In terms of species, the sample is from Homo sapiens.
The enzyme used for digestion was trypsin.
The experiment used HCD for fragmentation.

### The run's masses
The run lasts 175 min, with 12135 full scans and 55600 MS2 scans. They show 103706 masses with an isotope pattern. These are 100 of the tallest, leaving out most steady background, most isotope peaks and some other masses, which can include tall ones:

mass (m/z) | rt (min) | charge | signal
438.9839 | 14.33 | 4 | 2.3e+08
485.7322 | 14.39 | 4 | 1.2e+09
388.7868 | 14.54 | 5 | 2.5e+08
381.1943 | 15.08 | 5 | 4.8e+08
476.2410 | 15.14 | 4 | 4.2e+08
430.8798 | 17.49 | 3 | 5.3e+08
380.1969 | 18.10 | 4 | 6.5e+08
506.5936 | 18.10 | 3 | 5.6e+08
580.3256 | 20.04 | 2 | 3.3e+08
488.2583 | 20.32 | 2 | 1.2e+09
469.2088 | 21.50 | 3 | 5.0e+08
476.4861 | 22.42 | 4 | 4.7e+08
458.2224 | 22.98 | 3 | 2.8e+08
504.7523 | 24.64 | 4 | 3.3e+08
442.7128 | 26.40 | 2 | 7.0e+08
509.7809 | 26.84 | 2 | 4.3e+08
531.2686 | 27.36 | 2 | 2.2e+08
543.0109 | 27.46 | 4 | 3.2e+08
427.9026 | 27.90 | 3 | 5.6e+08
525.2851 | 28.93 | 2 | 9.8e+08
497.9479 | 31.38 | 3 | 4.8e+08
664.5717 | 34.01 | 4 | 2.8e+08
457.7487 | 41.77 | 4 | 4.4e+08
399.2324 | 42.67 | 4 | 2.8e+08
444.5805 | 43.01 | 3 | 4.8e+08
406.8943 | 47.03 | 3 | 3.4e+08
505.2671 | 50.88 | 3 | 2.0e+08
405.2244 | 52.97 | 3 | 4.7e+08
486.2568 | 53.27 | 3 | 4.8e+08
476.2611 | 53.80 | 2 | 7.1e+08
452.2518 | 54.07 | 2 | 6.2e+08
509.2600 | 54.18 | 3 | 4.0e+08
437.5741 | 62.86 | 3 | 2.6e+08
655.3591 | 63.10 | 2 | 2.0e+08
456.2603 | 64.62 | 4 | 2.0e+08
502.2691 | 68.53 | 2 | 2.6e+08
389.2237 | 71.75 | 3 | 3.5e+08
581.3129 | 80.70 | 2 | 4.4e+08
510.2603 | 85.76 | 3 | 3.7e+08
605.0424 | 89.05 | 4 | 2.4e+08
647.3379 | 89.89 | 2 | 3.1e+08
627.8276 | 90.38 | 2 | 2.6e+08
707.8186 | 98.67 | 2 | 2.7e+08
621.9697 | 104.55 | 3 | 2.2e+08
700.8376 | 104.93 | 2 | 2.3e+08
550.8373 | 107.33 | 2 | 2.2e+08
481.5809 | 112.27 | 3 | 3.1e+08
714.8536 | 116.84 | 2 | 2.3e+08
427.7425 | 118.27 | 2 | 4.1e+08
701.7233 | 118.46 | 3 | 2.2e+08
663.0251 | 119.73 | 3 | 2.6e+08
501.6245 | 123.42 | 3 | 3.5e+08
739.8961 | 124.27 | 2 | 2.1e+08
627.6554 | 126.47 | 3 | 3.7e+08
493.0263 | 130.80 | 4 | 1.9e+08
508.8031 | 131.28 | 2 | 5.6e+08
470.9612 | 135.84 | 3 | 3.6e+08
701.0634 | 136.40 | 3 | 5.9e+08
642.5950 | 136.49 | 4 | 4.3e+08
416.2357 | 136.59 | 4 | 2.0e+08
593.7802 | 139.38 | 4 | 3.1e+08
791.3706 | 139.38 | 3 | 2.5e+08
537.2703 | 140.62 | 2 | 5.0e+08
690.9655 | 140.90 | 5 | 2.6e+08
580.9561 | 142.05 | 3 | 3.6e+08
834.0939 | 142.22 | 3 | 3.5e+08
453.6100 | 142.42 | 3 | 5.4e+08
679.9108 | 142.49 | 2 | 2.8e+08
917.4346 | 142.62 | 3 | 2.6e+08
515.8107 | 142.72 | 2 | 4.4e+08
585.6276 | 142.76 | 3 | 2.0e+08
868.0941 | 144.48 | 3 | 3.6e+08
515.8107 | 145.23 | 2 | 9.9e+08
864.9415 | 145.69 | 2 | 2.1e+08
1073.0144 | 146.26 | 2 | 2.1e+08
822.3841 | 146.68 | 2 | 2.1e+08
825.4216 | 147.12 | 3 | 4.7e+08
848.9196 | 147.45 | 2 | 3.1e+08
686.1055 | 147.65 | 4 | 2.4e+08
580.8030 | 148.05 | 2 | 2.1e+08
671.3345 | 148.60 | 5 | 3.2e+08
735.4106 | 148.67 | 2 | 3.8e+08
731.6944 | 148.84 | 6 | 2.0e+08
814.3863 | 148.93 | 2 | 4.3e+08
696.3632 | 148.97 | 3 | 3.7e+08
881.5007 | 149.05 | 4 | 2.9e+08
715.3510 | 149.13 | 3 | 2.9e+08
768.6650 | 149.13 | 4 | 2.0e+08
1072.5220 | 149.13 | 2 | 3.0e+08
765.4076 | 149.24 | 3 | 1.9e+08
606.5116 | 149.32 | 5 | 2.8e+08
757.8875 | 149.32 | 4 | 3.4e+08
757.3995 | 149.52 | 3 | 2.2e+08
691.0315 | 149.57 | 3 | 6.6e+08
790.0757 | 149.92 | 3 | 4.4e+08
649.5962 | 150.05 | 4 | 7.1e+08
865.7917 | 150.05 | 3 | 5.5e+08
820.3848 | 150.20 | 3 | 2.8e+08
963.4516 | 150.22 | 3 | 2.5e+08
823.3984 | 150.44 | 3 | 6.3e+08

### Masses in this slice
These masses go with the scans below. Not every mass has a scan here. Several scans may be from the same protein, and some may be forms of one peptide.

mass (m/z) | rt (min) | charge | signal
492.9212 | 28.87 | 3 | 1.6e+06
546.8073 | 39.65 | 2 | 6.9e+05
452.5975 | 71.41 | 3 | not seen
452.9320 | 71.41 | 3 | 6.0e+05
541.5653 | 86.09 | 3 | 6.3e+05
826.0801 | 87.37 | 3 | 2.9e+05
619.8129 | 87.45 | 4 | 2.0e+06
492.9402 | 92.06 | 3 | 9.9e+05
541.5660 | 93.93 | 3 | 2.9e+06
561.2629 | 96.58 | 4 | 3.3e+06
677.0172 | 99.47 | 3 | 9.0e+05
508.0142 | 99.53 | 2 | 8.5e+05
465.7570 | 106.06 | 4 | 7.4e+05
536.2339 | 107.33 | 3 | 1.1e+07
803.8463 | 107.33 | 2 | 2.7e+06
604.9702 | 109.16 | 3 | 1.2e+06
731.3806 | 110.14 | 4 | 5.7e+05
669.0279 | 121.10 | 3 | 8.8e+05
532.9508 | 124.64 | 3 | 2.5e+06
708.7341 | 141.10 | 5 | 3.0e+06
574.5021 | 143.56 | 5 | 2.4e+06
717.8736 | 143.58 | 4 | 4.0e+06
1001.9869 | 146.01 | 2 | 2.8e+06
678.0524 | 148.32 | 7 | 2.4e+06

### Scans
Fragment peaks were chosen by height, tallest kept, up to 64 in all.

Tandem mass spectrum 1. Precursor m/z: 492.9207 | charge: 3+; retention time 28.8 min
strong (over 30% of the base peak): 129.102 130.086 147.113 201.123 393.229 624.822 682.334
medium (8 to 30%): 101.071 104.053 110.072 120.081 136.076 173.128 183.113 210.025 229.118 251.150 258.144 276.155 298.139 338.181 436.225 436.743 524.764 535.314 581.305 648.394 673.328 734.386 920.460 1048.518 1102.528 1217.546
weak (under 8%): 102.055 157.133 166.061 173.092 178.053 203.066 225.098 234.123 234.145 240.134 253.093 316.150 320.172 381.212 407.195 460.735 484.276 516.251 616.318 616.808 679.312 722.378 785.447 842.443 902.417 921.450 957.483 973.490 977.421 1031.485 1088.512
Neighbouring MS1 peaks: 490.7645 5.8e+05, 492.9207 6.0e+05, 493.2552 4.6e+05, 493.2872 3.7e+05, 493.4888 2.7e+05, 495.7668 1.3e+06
Top hit: LDSLQTRQQMEK (firm)
Explained peaks:
682.334  y11^2
624.822  y10^2
129.102  y1-H2O
147.113  y1
201.123  a2
130.086  y1-NH3
229.118  b2
673.328  y11-H2O^2
524.764  y8^2
258.144  y2-H2O
276.155  y2
581.305  y9^2
101.071  imm(Q)
298.139  b3-H2O
1048.518  y8
104.053  imm(M)
920.460  y7
407.195  y3
102.055  imm(E)
316.150  b3
1031.485  y8-NH3
203.066  internal-DS
516.251  y8-NH3^2
460.735  y7^2

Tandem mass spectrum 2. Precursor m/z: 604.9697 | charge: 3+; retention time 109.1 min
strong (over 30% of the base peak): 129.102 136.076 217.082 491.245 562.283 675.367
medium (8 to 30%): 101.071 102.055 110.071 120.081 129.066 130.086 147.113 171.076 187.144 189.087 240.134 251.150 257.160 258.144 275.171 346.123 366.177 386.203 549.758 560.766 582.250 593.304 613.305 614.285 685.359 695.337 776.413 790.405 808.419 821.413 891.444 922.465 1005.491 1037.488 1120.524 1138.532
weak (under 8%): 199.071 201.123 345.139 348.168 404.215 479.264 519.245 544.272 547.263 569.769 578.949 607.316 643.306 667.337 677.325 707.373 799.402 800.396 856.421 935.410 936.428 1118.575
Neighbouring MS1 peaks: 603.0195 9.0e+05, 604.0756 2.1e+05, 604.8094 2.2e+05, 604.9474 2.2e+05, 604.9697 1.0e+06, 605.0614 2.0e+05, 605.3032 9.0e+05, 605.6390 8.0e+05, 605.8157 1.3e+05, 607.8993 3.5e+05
Top hit: TDEVHLLNDTLASEQK (firm)
Explained peaks:
562.283  y5
675.367  y6
129.102  y1-H2O
491.245  y4
217.082  b2
110.071  imm(H)
147.113  y1
695.337  b6
189.087  a2
258.144  y2-NH3
275.171  y2
582.250  b5
1120.524  b10-H2O
808.419  b7
776.413  y7
130.086  y1-NH3
1037.488  b9
101.071  imm(Q)
1138.532  b10
346.123  b3
257.160  y2-H2O
366.177  internal-EVH
560.766  b10-H2O^2
1005.491  y9
790.405  b7-H2O
891.444  y8
386.203  y3-H2O
922.465  b8
251.150  internal-HL
102.055  imm(E)
544.272  y5-H2O
1118.575  y10
569.769  b10^2
404.215  y3
519.245  b9^2
677.325  b6-H2O
667.337  a6
348.168  b6^2
607.316  y11-H2O^2
199.071  b2-H2O
479.264  internal-EVHL
856.421  y15^2
345.139  internal-SEQ

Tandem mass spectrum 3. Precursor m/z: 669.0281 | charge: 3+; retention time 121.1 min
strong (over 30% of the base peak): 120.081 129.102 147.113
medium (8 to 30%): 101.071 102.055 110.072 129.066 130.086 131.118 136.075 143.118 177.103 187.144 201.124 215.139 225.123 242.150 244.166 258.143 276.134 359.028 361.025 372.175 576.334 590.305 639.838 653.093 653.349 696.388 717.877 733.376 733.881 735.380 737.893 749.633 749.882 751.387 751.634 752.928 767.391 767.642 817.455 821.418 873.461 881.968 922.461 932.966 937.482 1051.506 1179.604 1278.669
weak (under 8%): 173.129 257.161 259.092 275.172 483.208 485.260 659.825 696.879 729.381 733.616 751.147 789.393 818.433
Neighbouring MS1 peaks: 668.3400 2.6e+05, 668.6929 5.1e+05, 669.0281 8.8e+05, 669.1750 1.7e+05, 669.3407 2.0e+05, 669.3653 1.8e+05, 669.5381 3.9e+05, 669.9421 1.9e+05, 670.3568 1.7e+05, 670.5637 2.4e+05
Top hit: LQEELLVKETNMTSLQK at M+1 (firm)
Explained peaks:
129.102  y1-H2O
147.113  y1
242.150  b2
881.968  y15^2
130.086  y1-NH3
1179.604  y10
225.123  b2-NH3
937.482  y16-NH3^2
101.071  imm(Q)
1051.506  y9
922.461  y8
590.305  y10^2
258.143  y2-NH3
752.928  y13^2
372.175  internal-EEL
696.388  y12^2
873.461  y15-NH3^2
576.334  y5
639.838  y11^2
102.055  imm(E)
1278.669  y11
821.418  y7
275.172  y2
485.260  internal-EELL
483.208  b4-NH3
257.161  y2-H2O

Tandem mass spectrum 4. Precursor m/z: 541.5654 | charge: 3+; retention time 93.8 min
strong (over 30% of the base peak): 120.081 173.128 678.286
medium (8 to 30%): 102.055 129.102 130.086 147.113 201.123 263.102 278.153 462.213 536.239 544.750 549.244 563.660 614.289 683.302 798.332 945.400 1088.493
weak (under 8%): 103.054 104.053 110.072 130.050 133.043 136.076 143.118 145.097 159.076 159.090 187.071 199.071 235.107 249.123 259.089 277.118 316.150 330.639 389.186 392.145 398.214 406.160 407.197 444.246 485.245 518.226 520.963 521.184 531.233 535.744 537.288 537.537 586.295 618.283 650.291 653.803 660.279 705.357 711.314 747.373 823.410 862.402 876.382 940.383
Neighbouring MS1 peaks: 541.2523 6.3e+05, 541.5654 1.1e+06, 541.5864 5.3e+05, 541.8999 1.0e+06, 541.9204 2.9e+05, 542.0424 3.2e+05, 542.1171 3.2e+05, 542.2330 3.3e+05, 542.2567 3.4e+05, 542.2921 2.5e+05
Top hit: RM(+15.99)TGSEFDFEEMK (firm)
Explained peaks:
120.081  imm(F)
678.286  b6
798.332  y6
683.302  y5
129.102  y1-H2O
614.289  b6-CH4SO
536.239  y4
147.113  y1
549.244  b5
278.153  y2
263.102  internal-FD
102.055  imm(E)
130.086  y1-NH3
462.213  b4
945.400  y7
235.107  internal-FD-CO
531.233  b5-H2O
389.186  y3-H2O
407.197  y3
650.291  a6
277.118  internal-EF
940.383  b8
406.160  internal-FEE
518.226  y4-H2O
330.639  b6-H2O^2
485.245  b5-CH4SO
392.145  internal-EFD
521.184  internal-DFEE
876.382  b8-CH4SO
249.123  internal-EF-CO
104.053  imm(M)
660.279  y11^2
398.214  b4-CH4SO
159.076  internal-TG
Probably co-isolated: SLDAFPEDFC(+57.02)RHK, 3+, precursor 541.25. Ions: b2 201.123, b3 316.150, y5 747.373, y6 862.402, y8 1088.493

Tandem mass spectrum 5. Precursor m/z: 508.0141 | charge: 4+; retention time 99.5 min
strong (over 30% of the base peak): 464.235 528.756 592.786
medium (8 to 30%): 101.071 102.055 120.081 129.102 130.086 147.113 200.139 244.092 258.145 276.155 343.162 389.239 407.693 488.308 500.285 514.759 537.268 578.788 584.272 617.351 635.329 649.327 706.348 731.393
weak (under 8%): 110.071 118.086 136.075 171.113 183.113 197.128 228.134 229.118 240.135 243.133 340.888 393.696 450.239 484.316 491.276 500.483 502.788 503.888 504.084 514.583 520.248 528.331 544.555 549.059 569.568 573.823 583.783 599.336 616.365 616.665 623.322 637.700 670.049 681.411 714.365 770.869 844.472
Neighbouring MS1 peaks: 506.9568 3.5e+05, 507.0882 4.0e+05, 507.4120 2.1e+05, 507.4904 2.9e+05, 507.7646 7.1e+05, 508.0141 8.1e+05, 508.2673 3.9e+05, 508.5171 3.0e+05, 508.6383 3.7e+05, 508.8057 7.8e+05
Top hit: RNREEEIEQLNEVIEK at M+1 (firm)
Explained peaks:
592.786  b9^2
528.756  b8^2
464.235  b7^2
129.102  y1-H2O
731.393  y6
147.113  y1
407.693  b6^2
389.239  y3
130.086  y1-NH3
258.145  y2-H2O
276.155  y2
617.351  y5
102.055  imm(E)
488.308  y4
101.071  imm(Q)
649.327  b10^2
200.139  internal-LN-CO
343.162  internal-NEV
584.272  b9-NH3^2
706.348  b11^2
244.092  internal-NE
229.118  b5^3
714.365  y6-NH3
770.869  b12^2
583.783  b9-H2O^2
228.134  internal-LN
844.472  y7
243.133  internal-EI
599.336  y5-H2O
520.248  b8-NH3^2

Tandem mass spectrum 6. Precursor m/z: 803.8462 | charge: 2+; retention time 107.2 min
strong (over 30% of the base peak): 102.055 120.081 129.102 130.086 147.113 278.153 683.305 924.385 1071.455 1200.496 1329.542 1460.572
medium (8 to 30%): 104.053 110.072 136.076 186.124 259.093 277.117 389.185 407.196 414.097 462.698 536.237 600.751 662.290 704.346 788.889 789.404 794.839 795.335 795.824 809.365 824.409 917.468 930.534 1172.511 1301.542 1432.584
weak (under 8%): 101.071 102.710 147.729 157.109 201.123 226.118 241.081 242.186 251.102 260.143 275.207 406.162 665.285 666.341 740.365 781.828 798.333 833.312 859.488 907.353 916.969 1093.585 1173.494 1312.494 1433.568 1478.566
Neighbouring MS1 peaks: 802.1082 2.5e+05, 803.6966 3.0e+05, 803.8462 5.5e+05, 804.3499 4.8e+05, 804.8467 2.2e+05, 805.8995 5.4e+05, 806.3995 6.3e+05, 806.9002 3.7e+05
Compared with scan 4, the neutral mass is about 16.00 Da lighter. Recurring here: scan 4's y1, y2, y3, y4, y5 and y6. Moved by the same mass: scan 4's b6 to 662.290, b8 to 924.385.
Top hit: RMTGSEFDFEEMK (firm)
Explained peaks:
924.385  b8
1329.542  b11
129.102  y1-H2O
147.113  y1
278.153  y2
120.081  imm(F)
1200.496  b10
130.086  y1-NH3
1071.455  b9
683.305  y5
1460.572  b12
102.055  imm(E)
795.335  precursor-NH3^2
662.290  b6
389.185  y3-H2O
104.053  imm(M)
1301.542  y11-H2O
407.196  y3
1432.584  y12-H2O
809.365  b7
536.237  y4
600.751  b10^2
794.839  precursor-H2O^2
277.117  internal-EF
259.093  internal-EE
462.698  b8^2
260.143  y2-H2O
1433.568  y12-NH3
406.162  internal-FEE
907.353  b8-NH3
241.081  internal-EE-H2O
798.333  y6

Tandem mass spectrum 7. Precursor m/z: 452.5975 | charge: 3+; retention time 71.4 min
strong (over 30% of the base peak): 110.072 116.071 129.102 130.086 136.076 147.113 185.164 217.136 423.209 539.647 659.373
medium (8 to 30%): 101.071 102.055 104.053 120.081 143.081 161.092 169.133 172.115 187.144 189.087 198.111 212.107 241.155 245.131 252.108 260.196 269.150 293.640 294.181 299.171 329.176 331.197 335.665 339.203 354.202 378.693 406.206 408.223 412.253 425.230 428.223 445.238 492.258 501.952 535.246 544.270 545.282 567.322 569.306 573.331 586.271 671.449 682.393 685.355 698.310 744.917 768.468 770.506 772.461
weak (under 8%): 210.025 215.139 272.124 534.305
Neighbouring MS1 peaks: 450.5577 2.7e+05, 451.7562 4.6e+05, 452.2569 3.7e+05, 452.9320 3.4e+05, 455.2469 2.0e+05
Top hit: REHYVAVQLLK (firm)
Explained peaks:
136.076  imm(Y)
129.102  y1-H2O
110.072  imm(H)
423.209  b3
147.113  y1
130.086  y1-NH3
671.449  y6
586.271  b4
293.640  b4^2
378.693  b6^2
492.258  b8^2
101.071  imm(Q)
102.055  imm(E)
299.171  internal-AVQ
187.144  y3^2
260.196  y2
428.223  b7^2
770.506  y7
212.107  b3^2
412.253  internal-AVQL

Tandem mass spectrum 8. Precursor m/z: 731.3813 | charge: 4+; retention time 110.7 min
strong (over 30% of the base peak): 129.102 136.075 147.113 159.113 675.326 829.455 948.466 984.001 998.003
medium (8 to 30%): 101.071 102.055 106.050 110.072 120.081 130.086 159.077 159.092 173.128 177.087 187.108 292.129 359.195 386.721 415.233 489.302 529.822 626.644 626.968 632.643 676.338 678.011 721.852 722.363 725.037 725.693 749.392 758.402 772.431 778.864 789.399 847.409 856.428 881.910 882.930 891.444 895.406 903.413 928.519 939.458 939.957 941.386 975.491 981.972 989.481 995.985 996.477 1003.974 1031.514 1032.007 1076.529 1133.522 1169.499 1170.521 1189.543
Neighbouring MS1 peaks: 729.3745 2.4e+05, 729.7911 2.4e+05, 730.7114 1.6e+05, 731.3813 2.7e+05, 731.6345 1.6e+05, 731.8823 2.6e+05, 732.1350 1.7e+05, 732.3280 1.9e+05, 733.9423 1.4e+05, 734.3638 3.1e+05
Top hit: QQSNEHLRRQFASQANVVGPWIQTK (good)
Explained peaks:
129.102  y1-H2O
829.455  y7
948.466  b16^2
998.003  b17^2
147.113  y1
939.957  b16-NH3^2
110.072  imm(H)
120.081  imm(F)
928.519  y8
772.431  y6
386.721  y6^2
130.086  y1-NH3
939.458  b16-H2O^2
891.444  b15^2
882.930  b15-NH3^2
989.481  b17-NH3^2
101.071  a1
159.092  imm(W)
102.055  imm(E)
415.233  y7^2
359.195  y3-NH3
489.302  y4
159.077  internal-AS
632.643  b16^3
847.409  b14-NH3^2

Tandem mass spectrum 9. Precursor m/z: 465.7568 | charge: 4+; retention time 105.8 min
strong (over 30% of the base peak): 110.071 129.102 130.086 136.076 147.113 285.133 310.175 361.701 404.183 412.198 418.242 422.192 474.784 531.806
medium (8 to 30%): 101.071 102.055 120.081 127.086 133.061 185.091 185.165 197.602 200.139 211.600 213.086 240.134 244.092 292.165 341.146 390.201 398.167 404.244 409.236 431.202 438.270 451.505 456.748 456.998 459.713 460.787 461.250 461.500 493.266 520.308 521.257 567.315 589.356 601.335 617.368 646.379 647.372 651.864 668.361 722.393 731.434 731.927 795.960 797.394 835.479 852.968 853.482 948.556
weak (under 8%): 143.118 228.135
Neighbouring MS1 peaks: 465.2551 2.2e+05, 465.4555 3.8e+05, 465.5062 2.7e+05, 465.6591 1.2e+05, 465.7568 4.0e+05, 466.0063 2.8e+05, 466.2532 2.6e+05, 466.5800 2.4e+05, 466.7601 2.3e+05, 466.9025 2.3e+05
Top hit: HSRIVELLNETEKYK at M+1 (firm)
Explained peaks:
418.242  b7^2
129.102  y1-H2O
110.071  imm(H)
147.113  y1
361.701  b6^2
310.175  y2
474.784  b8^2
130.086  y1-NH3
136.076  imm(Y)
531.806  b9^2
102.055  imm(E)
668.361  y5
835.479  b7
722.393  b6
461.500  precursor-NH3^4 isotope
461.250  precursor-NH3^4
567.315  y4
200.139  internal-LN-CO
438.270  y3
244.092  internal-NE
948.556  b8
852.968  y14-NH3^2
292.165  y2-H2O
409.236  b7-H2O^2
390.201  y6-H2O^2
797.394  y6
228.135  internal-LN

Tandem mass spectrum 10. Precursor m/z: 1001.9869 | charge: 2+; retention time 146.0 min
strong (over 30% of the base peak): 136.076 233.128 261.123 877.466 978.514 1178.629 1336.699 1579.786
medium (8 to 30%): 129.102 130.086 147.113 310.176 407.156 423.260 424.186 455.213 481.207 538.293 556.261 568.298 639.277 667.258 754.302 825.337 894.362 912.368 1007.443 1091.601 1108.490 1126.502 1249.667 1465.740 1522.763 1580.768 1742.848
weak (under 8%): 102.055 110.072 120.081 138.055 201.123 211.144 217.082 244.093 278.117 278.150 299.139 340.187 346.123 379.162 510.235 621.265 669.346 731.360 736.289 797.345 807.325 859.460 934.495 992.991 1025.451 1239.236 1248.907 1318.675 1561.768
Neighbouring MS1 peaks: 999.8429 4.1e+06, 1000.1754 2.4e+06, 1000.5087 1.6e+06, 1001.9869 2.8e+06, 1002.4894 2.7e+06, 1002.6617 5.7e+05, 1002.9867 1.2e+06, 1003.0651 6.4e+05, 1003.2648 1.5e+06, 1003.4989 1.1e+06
Top hit: PYYGGESASITPLEDLYK (firm)
Explained peaks:
233.128  a2
261.123  b2
877.466  y7
978.514  y8
1178.629  y10
136.076  imm(Y)
1336.699  y12
1579.786  y15
455.213  internal-PLED
424.186  b3
1742.848  y16
310.176  y2
1249.667  y11
147.113  y1
1091.601  y9
129.102  y1-H2O
1522.763  y14
423.260  y3
1126.502  b11
407.156  internal-YGGE
1108.490  b11-H2O
754.302  b7
481.207  b4
825.337  b8
130.086  y1-NH3
1465.740  y13
1007.443  b10-H2O
912.368  b9
894.362  b9-H2O
568.298  internal-PLEDL
807.325  b8-H2O
340.187  internal-PLE
1025.451  b10
244.093  internal-GGE
217.082  internal-ES
731.360  internal-PLEDLY
201.123  internal-SI
211.144  internal-PL
797.345  a8
736.289  b7-H2O
1561.768  y15-H2O
102.055  imm(E)
859.460  y7-H2O

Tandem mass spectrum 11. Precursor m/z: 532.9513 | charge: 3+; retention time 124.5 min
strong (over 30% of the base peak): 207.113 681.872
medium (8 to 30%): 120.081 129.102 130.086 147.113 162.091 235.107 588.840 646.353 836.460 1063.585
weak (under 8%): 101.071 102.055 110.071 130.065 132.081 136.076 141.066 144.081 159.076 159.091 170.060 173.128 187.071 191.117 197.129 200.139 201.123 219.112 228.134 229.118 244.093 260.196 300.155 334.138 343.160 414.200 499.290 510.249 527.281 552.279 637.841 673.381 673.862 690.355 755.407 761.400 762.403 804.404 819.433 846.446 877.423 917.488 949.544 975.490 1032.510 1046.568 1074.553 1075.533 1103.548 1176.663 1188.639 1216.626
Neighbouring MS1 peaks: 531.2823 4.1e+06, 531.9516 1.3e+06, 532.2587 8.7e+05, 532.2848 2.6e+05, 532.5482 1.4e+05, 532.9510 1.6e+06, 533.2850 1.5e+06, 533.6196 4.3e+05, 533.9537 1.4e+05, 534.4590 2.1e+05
Top hit: SFADINLYREQIK (firm)
Explained peaks:
207.113  a2
681.872  y11^2
120.081  imm(F)
588.840  y9^2
646.353  y10^2
235.107  b2
147.113  y1
129.102  y1-H2O
1063.585  y8
836.460  y6
130.086  y1-NH3
949.544  y7
201.123  internal-DI-CO
228.134  internal-IN
187.071  internal-AD
260.196  y2
414.200  internal-ADIN
101.071  imm(Q)
191.117  internal-FA-CO
755.407  y12^2
136.076  imm(Y)
159.076  internal-AD-CO
1046.568  y8-NH3
300.155  internal-ADI
819.433  y6-NH3
343.160  internal-DIN
334.138  internal-FAD
499.290  y4-H2O
637.841  y10-NH3^2
229.118  internal-DI
200.139  internal-IN-CO
219.112  internal-FA
102.055  imm(E)
1176.663  y9

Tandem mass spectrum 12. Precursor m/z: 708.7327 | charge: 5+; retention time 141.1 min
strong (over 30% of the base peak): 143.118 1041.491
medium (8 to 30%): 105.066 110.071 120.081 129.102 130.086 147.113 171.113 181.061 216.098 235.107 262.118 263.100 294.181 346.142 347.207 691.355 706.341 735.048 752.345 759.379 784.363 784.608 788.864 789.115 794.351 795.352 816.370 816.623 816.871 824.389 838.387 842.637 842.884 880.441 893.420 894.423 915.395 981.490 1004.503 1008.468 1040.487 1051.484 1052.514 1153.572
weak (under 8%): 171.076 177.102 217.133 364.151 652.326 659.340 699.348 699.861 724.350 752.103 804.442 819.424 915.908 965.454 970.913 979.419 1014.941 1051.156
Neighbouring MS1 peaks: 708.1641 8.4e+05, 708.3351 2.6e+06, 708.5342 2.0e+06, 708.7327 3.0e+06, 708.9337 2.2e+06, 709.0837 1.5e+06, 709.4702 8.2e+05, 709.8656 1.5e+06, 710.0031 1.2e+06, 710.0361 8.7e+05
Top hit: GISQEQMQEFRASFNHFDKDHGGALGPEEFK at M+3 (good)
Explained peaks:
143.118  a2
171.113  b2
120.081  imm(F)
1051.484  y27^3 isotope
147.113  y1
129.102  y1-H2O
110.071  imm(H)
294.181  y2
706.341  y6
130.086  y1-NH3
1004.503  y10
1051.156  y27^3
965.454  y25^3
819.424  y7

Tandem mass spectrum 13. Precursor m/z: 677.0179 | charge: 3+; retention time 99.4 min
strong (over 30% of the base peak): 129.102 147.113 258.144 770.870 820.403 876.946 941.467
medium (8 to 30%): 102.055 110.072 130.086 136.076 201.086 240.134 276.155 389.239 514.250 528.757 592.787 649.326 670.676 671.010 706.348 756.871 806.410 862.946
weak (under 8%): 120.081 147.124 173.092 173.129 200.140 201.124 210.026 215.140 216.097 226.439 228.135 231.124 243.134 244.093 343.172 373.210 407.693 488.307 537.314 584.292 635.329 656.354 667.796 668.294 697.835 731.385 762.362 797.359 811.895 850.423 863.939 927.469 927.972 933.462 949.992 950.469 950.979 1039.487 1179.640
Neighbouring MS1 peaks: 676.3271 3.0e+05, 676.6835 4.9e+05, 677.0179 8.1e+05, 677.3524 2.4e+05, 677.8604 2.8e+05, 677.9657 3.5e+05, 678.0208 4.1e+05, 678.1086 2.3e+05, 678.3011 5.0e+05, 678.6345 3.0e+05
Top hit: RNREEEIEQLNEVIEK at M+1 (firm)
Explained peaks:
770.870  b12^2
820.403  b13^2
129.102  y1-H2O
147.113  y1
876.946  b14^2
941.467  b15^2
258.144  y2-H2O
276.155  y2
130.086  y1-NH3
706.348  b11^2
671.010  precursor-NH3^3
102.055  imm(E)
389.239  y3
592.787  b9^2
649.326  b10^2
528.757  b8^2
670.676  precursor-H2O^3
488.307  y4
1039.487  b8-NH3
762.362  b12-NH3^2
244.093  internal-NE
343.172  b5^2
200.140  internal-LN-CO
407.693  b6^2
797.359  b6-NH3
811.895  b13-NH3^2
215.140  internal-EI-CO
731.385  y6
216.097  internal-NE-CO
927.469  b7
243.134  internal-EI
697.835  b11-NH3^2
228.135  internal-LN

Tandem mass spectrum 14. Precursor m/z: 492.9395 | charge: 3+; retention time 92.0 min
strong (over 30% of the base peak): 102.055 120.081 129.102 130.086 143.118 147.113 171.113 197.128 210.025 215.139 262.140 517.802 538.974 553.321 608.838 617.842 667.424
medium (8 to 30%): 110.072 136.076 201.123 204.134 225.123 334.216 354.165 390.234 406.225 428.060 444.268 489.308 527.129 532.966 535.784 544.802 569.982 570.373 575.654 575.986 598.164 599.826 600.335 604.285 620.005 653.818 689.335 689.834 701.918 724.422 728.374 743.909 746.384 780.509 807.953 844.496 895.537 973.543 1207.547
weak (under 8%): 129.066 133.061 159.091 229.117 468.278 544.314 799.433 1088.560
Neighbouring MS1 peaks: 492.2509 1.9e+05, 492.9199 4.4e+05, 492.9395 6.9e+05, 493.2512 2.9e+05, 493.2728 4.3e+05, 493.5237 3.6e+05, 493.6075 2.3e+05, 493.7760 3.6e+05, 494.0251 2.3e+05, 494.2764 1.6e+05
Top hit: ELEAFRLEVKDK (firm)
Explained peaks:
129.102  y1-H2O
553.321  y9^2
617.842  y10^2
147.113  y1
120.081  imm(F)
215.139  a2
102.055  a1
262.140  y2
130.086  y1-NH3
608.838  y10-H2O^2
517.802  y8^2
225.123  b2-H2O
444.268  y7^2
354.165  b3-H2O
600.335  y5-H2O
728.374  b6-H2O
746.384  b6
599.826  b10-NH3^2
535.784  b9-NH3^2
390.234  y3
544.314  y9-H2O^2

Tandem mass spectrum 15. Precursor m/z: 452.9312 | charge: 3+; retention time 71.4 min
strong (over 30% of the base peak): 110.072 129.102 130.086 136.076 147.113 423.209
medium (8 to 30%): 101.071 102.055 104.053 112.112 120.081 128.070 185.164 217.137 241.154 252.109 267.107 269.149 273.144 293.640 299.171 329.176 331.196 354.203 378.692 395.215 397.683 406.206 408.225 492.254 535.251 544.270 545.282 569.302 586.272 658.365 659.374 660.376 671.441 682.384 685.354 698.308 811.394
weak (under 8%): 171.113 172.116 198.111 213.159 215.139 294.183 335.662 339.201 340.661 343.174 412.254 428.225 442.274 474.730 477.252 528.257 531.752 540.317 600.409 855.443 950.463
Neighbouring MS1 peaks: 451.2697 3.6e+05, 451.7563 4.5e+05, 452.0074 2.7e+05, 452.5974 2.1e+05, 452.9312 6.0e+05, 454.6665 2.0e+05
Top hit: REHYVAVQLLK at M+1 (firm)
Explained peaks:
136.076  imm(Y)
110.072  imm(H)
129.102  y1-H2O
423.209  b3
130.086  y1-NH3
147.113  y1
586.272  b4
671.441  y6
293.640  b4^2
378.692  b6^2
267.107  internal-EH
101.071  imm(Q)
102.055  imm(E)
299.171  internal-AVQ
395.215  a3
492.254  b8^2
343.174  b5^2
600.409  y5
855.443  b7
428.225  b7^2
412.254  internal-AVQL
171.113  internal-VA

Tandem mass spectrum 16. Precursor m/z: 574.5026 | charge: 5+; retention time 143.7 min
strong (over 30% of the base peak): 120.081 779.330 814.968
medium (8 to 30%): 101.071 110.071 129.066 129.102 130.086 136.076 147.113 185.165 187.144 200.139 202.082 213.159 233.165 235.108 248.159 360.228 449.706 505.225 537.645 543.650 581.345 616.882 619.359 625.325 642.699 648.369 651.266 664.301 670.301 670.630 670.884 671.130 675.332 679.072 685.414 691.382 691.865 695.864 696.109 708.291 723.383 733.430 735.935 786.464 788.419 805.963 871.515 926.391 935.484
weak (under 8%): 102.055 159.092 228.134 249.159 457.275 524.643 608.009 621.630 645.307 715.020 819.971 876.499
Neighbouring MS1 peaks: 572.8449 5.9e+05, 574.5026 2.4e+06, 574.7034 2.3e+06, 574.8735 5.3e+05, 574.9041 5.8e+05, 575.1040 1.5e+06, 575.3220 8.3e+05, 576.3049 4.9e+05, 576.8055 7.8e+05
Top hit: AGSRYEDFSNLGTTHLLRLTSSLTTK (firm)
Explained peaks:
120.081  imm(F)
814.968  y15^2
779.330  b7
129.102  y1-H2O
136.076  imm(Y)
147.113  y1
543.650  y15^3
202.082  internal-SN
110.071  imm(H)
581.345  y16^3
685.414  y12^2
786.464  y14^2
735.935  y13^2
871.515  y16^2
200.139  internal-NL-CO
130.086  y1-NH3
101.071  a2
235.108  internal-FS
616.882  y11^2
129.066  b2
619.359  y17^3
805.963  y15-H2O^2
648.369  y18^3
664.301  b6
248.159  y2
926.391  b8
228.134  internal-NL
621.630  b17^3
524.643  y14^3
102.055  imm(E)
457.275  y12^3

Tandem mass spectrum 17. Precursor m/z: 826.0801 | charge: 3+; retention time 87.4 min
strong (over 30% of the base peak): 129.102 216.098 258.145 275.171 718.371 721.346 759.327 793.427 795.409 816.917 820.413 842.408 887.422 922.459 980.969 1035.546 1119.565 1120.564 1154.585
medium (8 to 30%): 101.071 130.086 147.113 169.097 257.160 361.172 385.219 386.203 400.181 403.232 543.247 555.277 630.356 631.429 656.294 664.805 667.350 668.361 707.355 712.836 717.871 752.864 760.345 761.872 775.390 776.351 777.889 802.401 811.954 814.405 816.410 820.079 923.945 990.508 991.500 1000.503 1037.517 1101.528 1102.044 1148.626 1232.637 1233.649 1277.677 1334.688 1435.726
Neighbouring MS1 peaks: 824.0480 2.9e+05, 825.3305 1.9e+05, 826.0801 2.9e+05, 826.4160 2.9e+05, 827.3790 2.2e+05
Top hit: REQESEKPSQELLEYNIQQK (firm)
Explained peaks:
887.422  b7
820.413  precursor-NH3^3
1035.546  y8
129.102  y1-H2O
759.327  b6
922.459  y7
980.969  b16^2
842.408  b14^2
216.098  internal-SQ
721.346  b12^2
793.427  y6
258.145  y2-NH3
795.409  y13^2
275.171  y2
1148.626  y9
147.113  y1
386.203  y3-NH3
1037.517  b17^2
820.079  precursor-H2O^3
543.247  b4
1277.677  y10
257.160  y2-H2O
664.805  b11^2
777.889  b13^2
1101.528  b18^2
555.277  internal-PSQEL
385.219  y3-H2O
630.356  y5
403.232  y3
712.836  b12-NH3^2
101.071  imm(Q)
130.086  y1-NH3
656.294  b11-NH3^2
923.945  b15^2
668.361  internal-PSQELL

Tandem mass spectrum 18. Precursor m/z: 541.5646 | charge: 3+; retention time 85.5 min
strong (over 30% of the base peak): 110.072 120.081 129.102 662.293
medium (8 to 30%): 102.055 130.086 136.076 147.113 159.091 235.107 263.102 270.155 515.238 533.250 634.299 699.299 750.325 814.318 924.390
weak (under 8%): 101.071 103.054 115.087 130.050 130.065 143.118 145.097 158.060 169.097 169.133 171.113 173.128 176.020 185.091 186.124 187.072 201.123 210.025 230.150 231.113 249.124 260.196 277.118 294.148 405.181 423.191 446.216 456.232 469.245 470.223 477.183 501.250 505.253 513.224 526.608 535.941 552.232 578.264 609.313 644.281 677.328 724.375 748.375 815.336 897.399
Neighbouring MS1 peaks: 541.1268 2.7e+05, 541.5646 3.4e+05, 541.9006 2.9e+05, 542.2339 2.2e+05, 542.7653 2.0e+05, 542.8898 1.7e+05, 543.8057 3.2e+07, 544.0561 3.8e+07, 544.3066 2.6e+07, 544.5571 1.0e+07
Compared with scan 6, the neutral mass is about 15.99 Da heavier. Shared peaks include scan 6's b6, b8 and y1. Moved by the same mass: scan 6's y2 to 294.148, y3 to 423.191, y4 to 552.232, y5 to 699.299, y6 to 814.318.
Top hit: RMTGSEFDFEEM(+15.99)K (firm)
Explained peaks:
120.081  imm(F)
662.293  b6
129.102  y1-H2O
147.113  y1
130.086  y1-NH3
634.299  a6
102.055  imm(E)
533.250  b5
699.299  y5
515.238  b5-H2O
750.325  y6-CH4SO
814.318  y6
235.107  internal-FD-CO
924.390  b8
263.102  internal-FD
294.148  y2
552.232  y4
277.118  y2-NH3
446.216  b4
505.253  a5
405.181  b7^2
897.399  y7-CH4SO
423.191  y3
230.150  y2-CH4SO
644.281  b6-H2O

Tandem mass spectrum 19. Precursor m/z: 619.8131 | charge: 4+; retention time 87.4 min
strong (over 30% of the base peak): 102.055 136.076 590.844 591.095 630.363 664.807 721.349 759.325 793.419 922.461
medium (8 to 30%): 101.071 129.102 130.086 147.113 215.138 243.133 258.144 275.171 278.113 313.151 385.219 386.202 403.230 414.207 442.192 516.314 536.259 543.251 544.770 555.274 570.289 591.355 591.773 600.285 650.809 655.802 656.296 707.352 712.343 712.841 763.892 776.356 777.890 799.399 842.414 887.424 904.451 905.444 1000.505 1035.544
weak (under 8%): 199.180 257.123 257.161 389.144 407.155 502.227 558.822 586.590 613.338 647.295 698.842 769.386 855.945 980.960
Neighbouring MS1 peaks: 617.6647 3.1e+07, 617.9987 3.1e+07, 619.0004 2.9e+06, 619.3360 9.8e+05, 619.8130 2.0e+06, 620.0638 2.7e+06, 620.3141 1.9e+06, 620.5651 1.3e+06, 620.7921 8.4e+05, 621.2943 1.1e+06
Same neutral mass as scan 17, at another charge and at about the same time. Shared peaks include that scan's b14^2, b16^2, y1, y2, y3, y6, y7 and y8.
Top hit: REQESEKPSQELLEYNIQQK (firm)
Explained peaks:
664.807  b11^2
721.349  b12^2
136.076  imm(Y)
793.419  y6
922.461  y7
759.325  b6
102.055  imm(E)
1035.544  y8
887.424  b7
386.202  y3-NH3
516.314  y4
600.285  b10^2
129.102  y1-H2O
403.230  y3
656.296  b11-NH3^2
543.251  b4
147.113  y1
842.414  b14^2
385.219  y3-H2O
655.802  b11-H2O^2
712.841  b12-NH3^2
275.171  y2
243.133  internal-EL
777.890  b13^2
442.192  internal-PSQE
591.773  b10-NH3^2
258.144  y2-NH3
712.343  b12-H2O^2
313.151  internal-PSQ
278.113  internal-YN
130.086  y1-NH3
414.207  b3
904.451  y7-H2O
555.274  internal-PSQEL
536.259  b9^2
215.138  internal-EL-CO
101.071  imm(Q)
389.144  internal-EYN-H2O
257.161  y2-H2O
407.155  internal-EYN
980.960  b16^2
257.123  internal-QQ

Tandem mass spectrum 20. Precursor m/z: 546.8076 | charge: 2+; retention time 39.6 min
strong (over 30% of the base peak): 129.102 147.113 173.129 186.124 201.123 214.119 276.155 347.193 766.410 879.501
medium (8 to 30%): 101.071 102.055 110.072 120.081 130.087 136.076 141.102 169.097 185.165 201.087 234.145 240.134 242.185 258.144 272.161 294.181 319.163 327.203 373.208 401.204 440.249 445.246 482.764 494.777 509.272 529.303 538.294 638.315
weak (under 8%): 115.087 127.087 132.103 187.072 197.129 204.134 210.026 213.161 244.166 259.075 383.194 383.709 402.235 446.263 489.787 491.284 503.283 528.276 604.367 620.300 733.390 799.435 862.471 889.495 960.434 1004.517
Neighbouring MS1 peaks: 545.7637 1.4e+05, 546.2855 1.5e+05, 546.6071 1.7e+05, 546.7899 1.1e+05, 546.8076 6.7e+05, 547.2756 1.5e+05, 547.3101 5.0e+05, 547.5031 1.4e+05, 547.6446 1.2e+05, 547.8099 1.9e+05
Top hit: NVLKETNFK (firm)
Explained peaks:
186.124  a2
129.102  y1-H2O
879.501  y7
147.113  y1
214.119  b2
766.410  y6
638.315  y5
130.087  y1-NH3
538.294  precursor-NH3^2
120.081  imm(F)
440.249  y7^2
509.272  y4
327.203  b3
102.055  imm(E)
294.181  y2
383.709  y6^2
620.300  y5-H2O
489.787  y8^2
862.471  y7-NH3
799.435  b7

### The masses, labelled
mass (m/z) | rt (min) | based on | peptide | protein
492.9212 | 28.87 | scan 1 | LDSLQTRQQMEK | AKAP9
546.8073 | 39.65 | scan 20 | NVLKETNFK | AKAP9
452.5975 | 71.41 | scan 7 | REHYVAVQLLK | AKAP9
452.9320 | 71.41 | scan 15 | REHYVAVQLLK at M+1 | AKAP9
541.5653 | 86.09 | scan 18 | RMTGSEFDFEEM(+15.99)K | GDI2
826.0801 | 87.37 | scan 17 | REQESEKPSQELLEYNIQQK | AKAP9
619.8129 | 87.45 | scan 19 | REQESEKPSQELLEYNIQQK | AKAP9
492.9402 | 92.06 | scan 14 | ELEAFRLEVKDK | AKAP9
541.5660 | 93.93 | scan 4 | RM(+15.99)TGSEFDFEEMK | GDI2
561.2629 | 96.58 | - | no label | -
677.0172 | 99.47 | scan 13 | RNREEEIEQLNEVIEK at M+1 | AKAP9
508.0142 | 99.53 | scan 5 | RNREEEIEQLNEVIEK at M+1 | AKAP9
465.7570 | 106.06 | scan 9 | HSRIVELLNETEKYK at M+1 | AKAP9
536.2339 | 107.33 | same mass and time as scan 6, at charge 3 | RMTGSEFDFEEMK | GDI2
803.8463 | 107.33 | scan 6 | RMTGSEFDFEEMK | GDI2
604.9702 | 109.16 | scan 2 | TDEVHLLNDTLASEQK | AKAP9
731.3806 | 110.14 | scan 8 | QQSNEHLRRQFASQANVVGPWIQTK | ACTN4
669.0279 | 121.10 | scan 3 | LQEELLVKETNMTSLQK at M+1 | AKAP9
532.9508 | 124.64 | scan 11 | SFADINLYREQIK | NRAS
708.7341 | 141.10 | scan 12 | GISQEQMQEFRASFNHFDKDHGGALGPEEFK at M+3 | ACTN4
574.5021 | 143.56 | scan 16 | AGSRYEDFSNLGTTHLLRLTSSLTTK | UQCRC2
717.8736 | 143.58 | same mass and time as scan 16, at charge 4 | AGSRYEDFSNLGTTHLLRLTSSLTTK | UQCRC2
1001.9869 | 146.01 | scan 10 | PYYGGESASITPLEDLYK | GDI2
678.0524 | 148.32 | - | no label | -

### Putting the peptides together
- Scans 1, 2, 3, 5, 7, 9, 13, 14, 15, 17, 19 and 20: 9 peptides of A-kinase anchor protein 9 (AKAP9, Q99996). These scans cover residues 2343-2358, 2414-2422, 2715-2731, 2855-2865, 3110-3129, 3188-3215 and 3356-3382 of its 3907 residues.
- Scans 4, 6, 10 and 18: 2 peptides of Rab GDP dissociation inhibitor beta (GDI2, P50395). These scans cover residues 37-54 and 423-435 of its 445 residues.
- Scans 8 and 12: 2 peptides of Alpha-actinin-4 (ACTN4, O43707). These scans cover residues 644-668 and 761-791 of its 911 residues.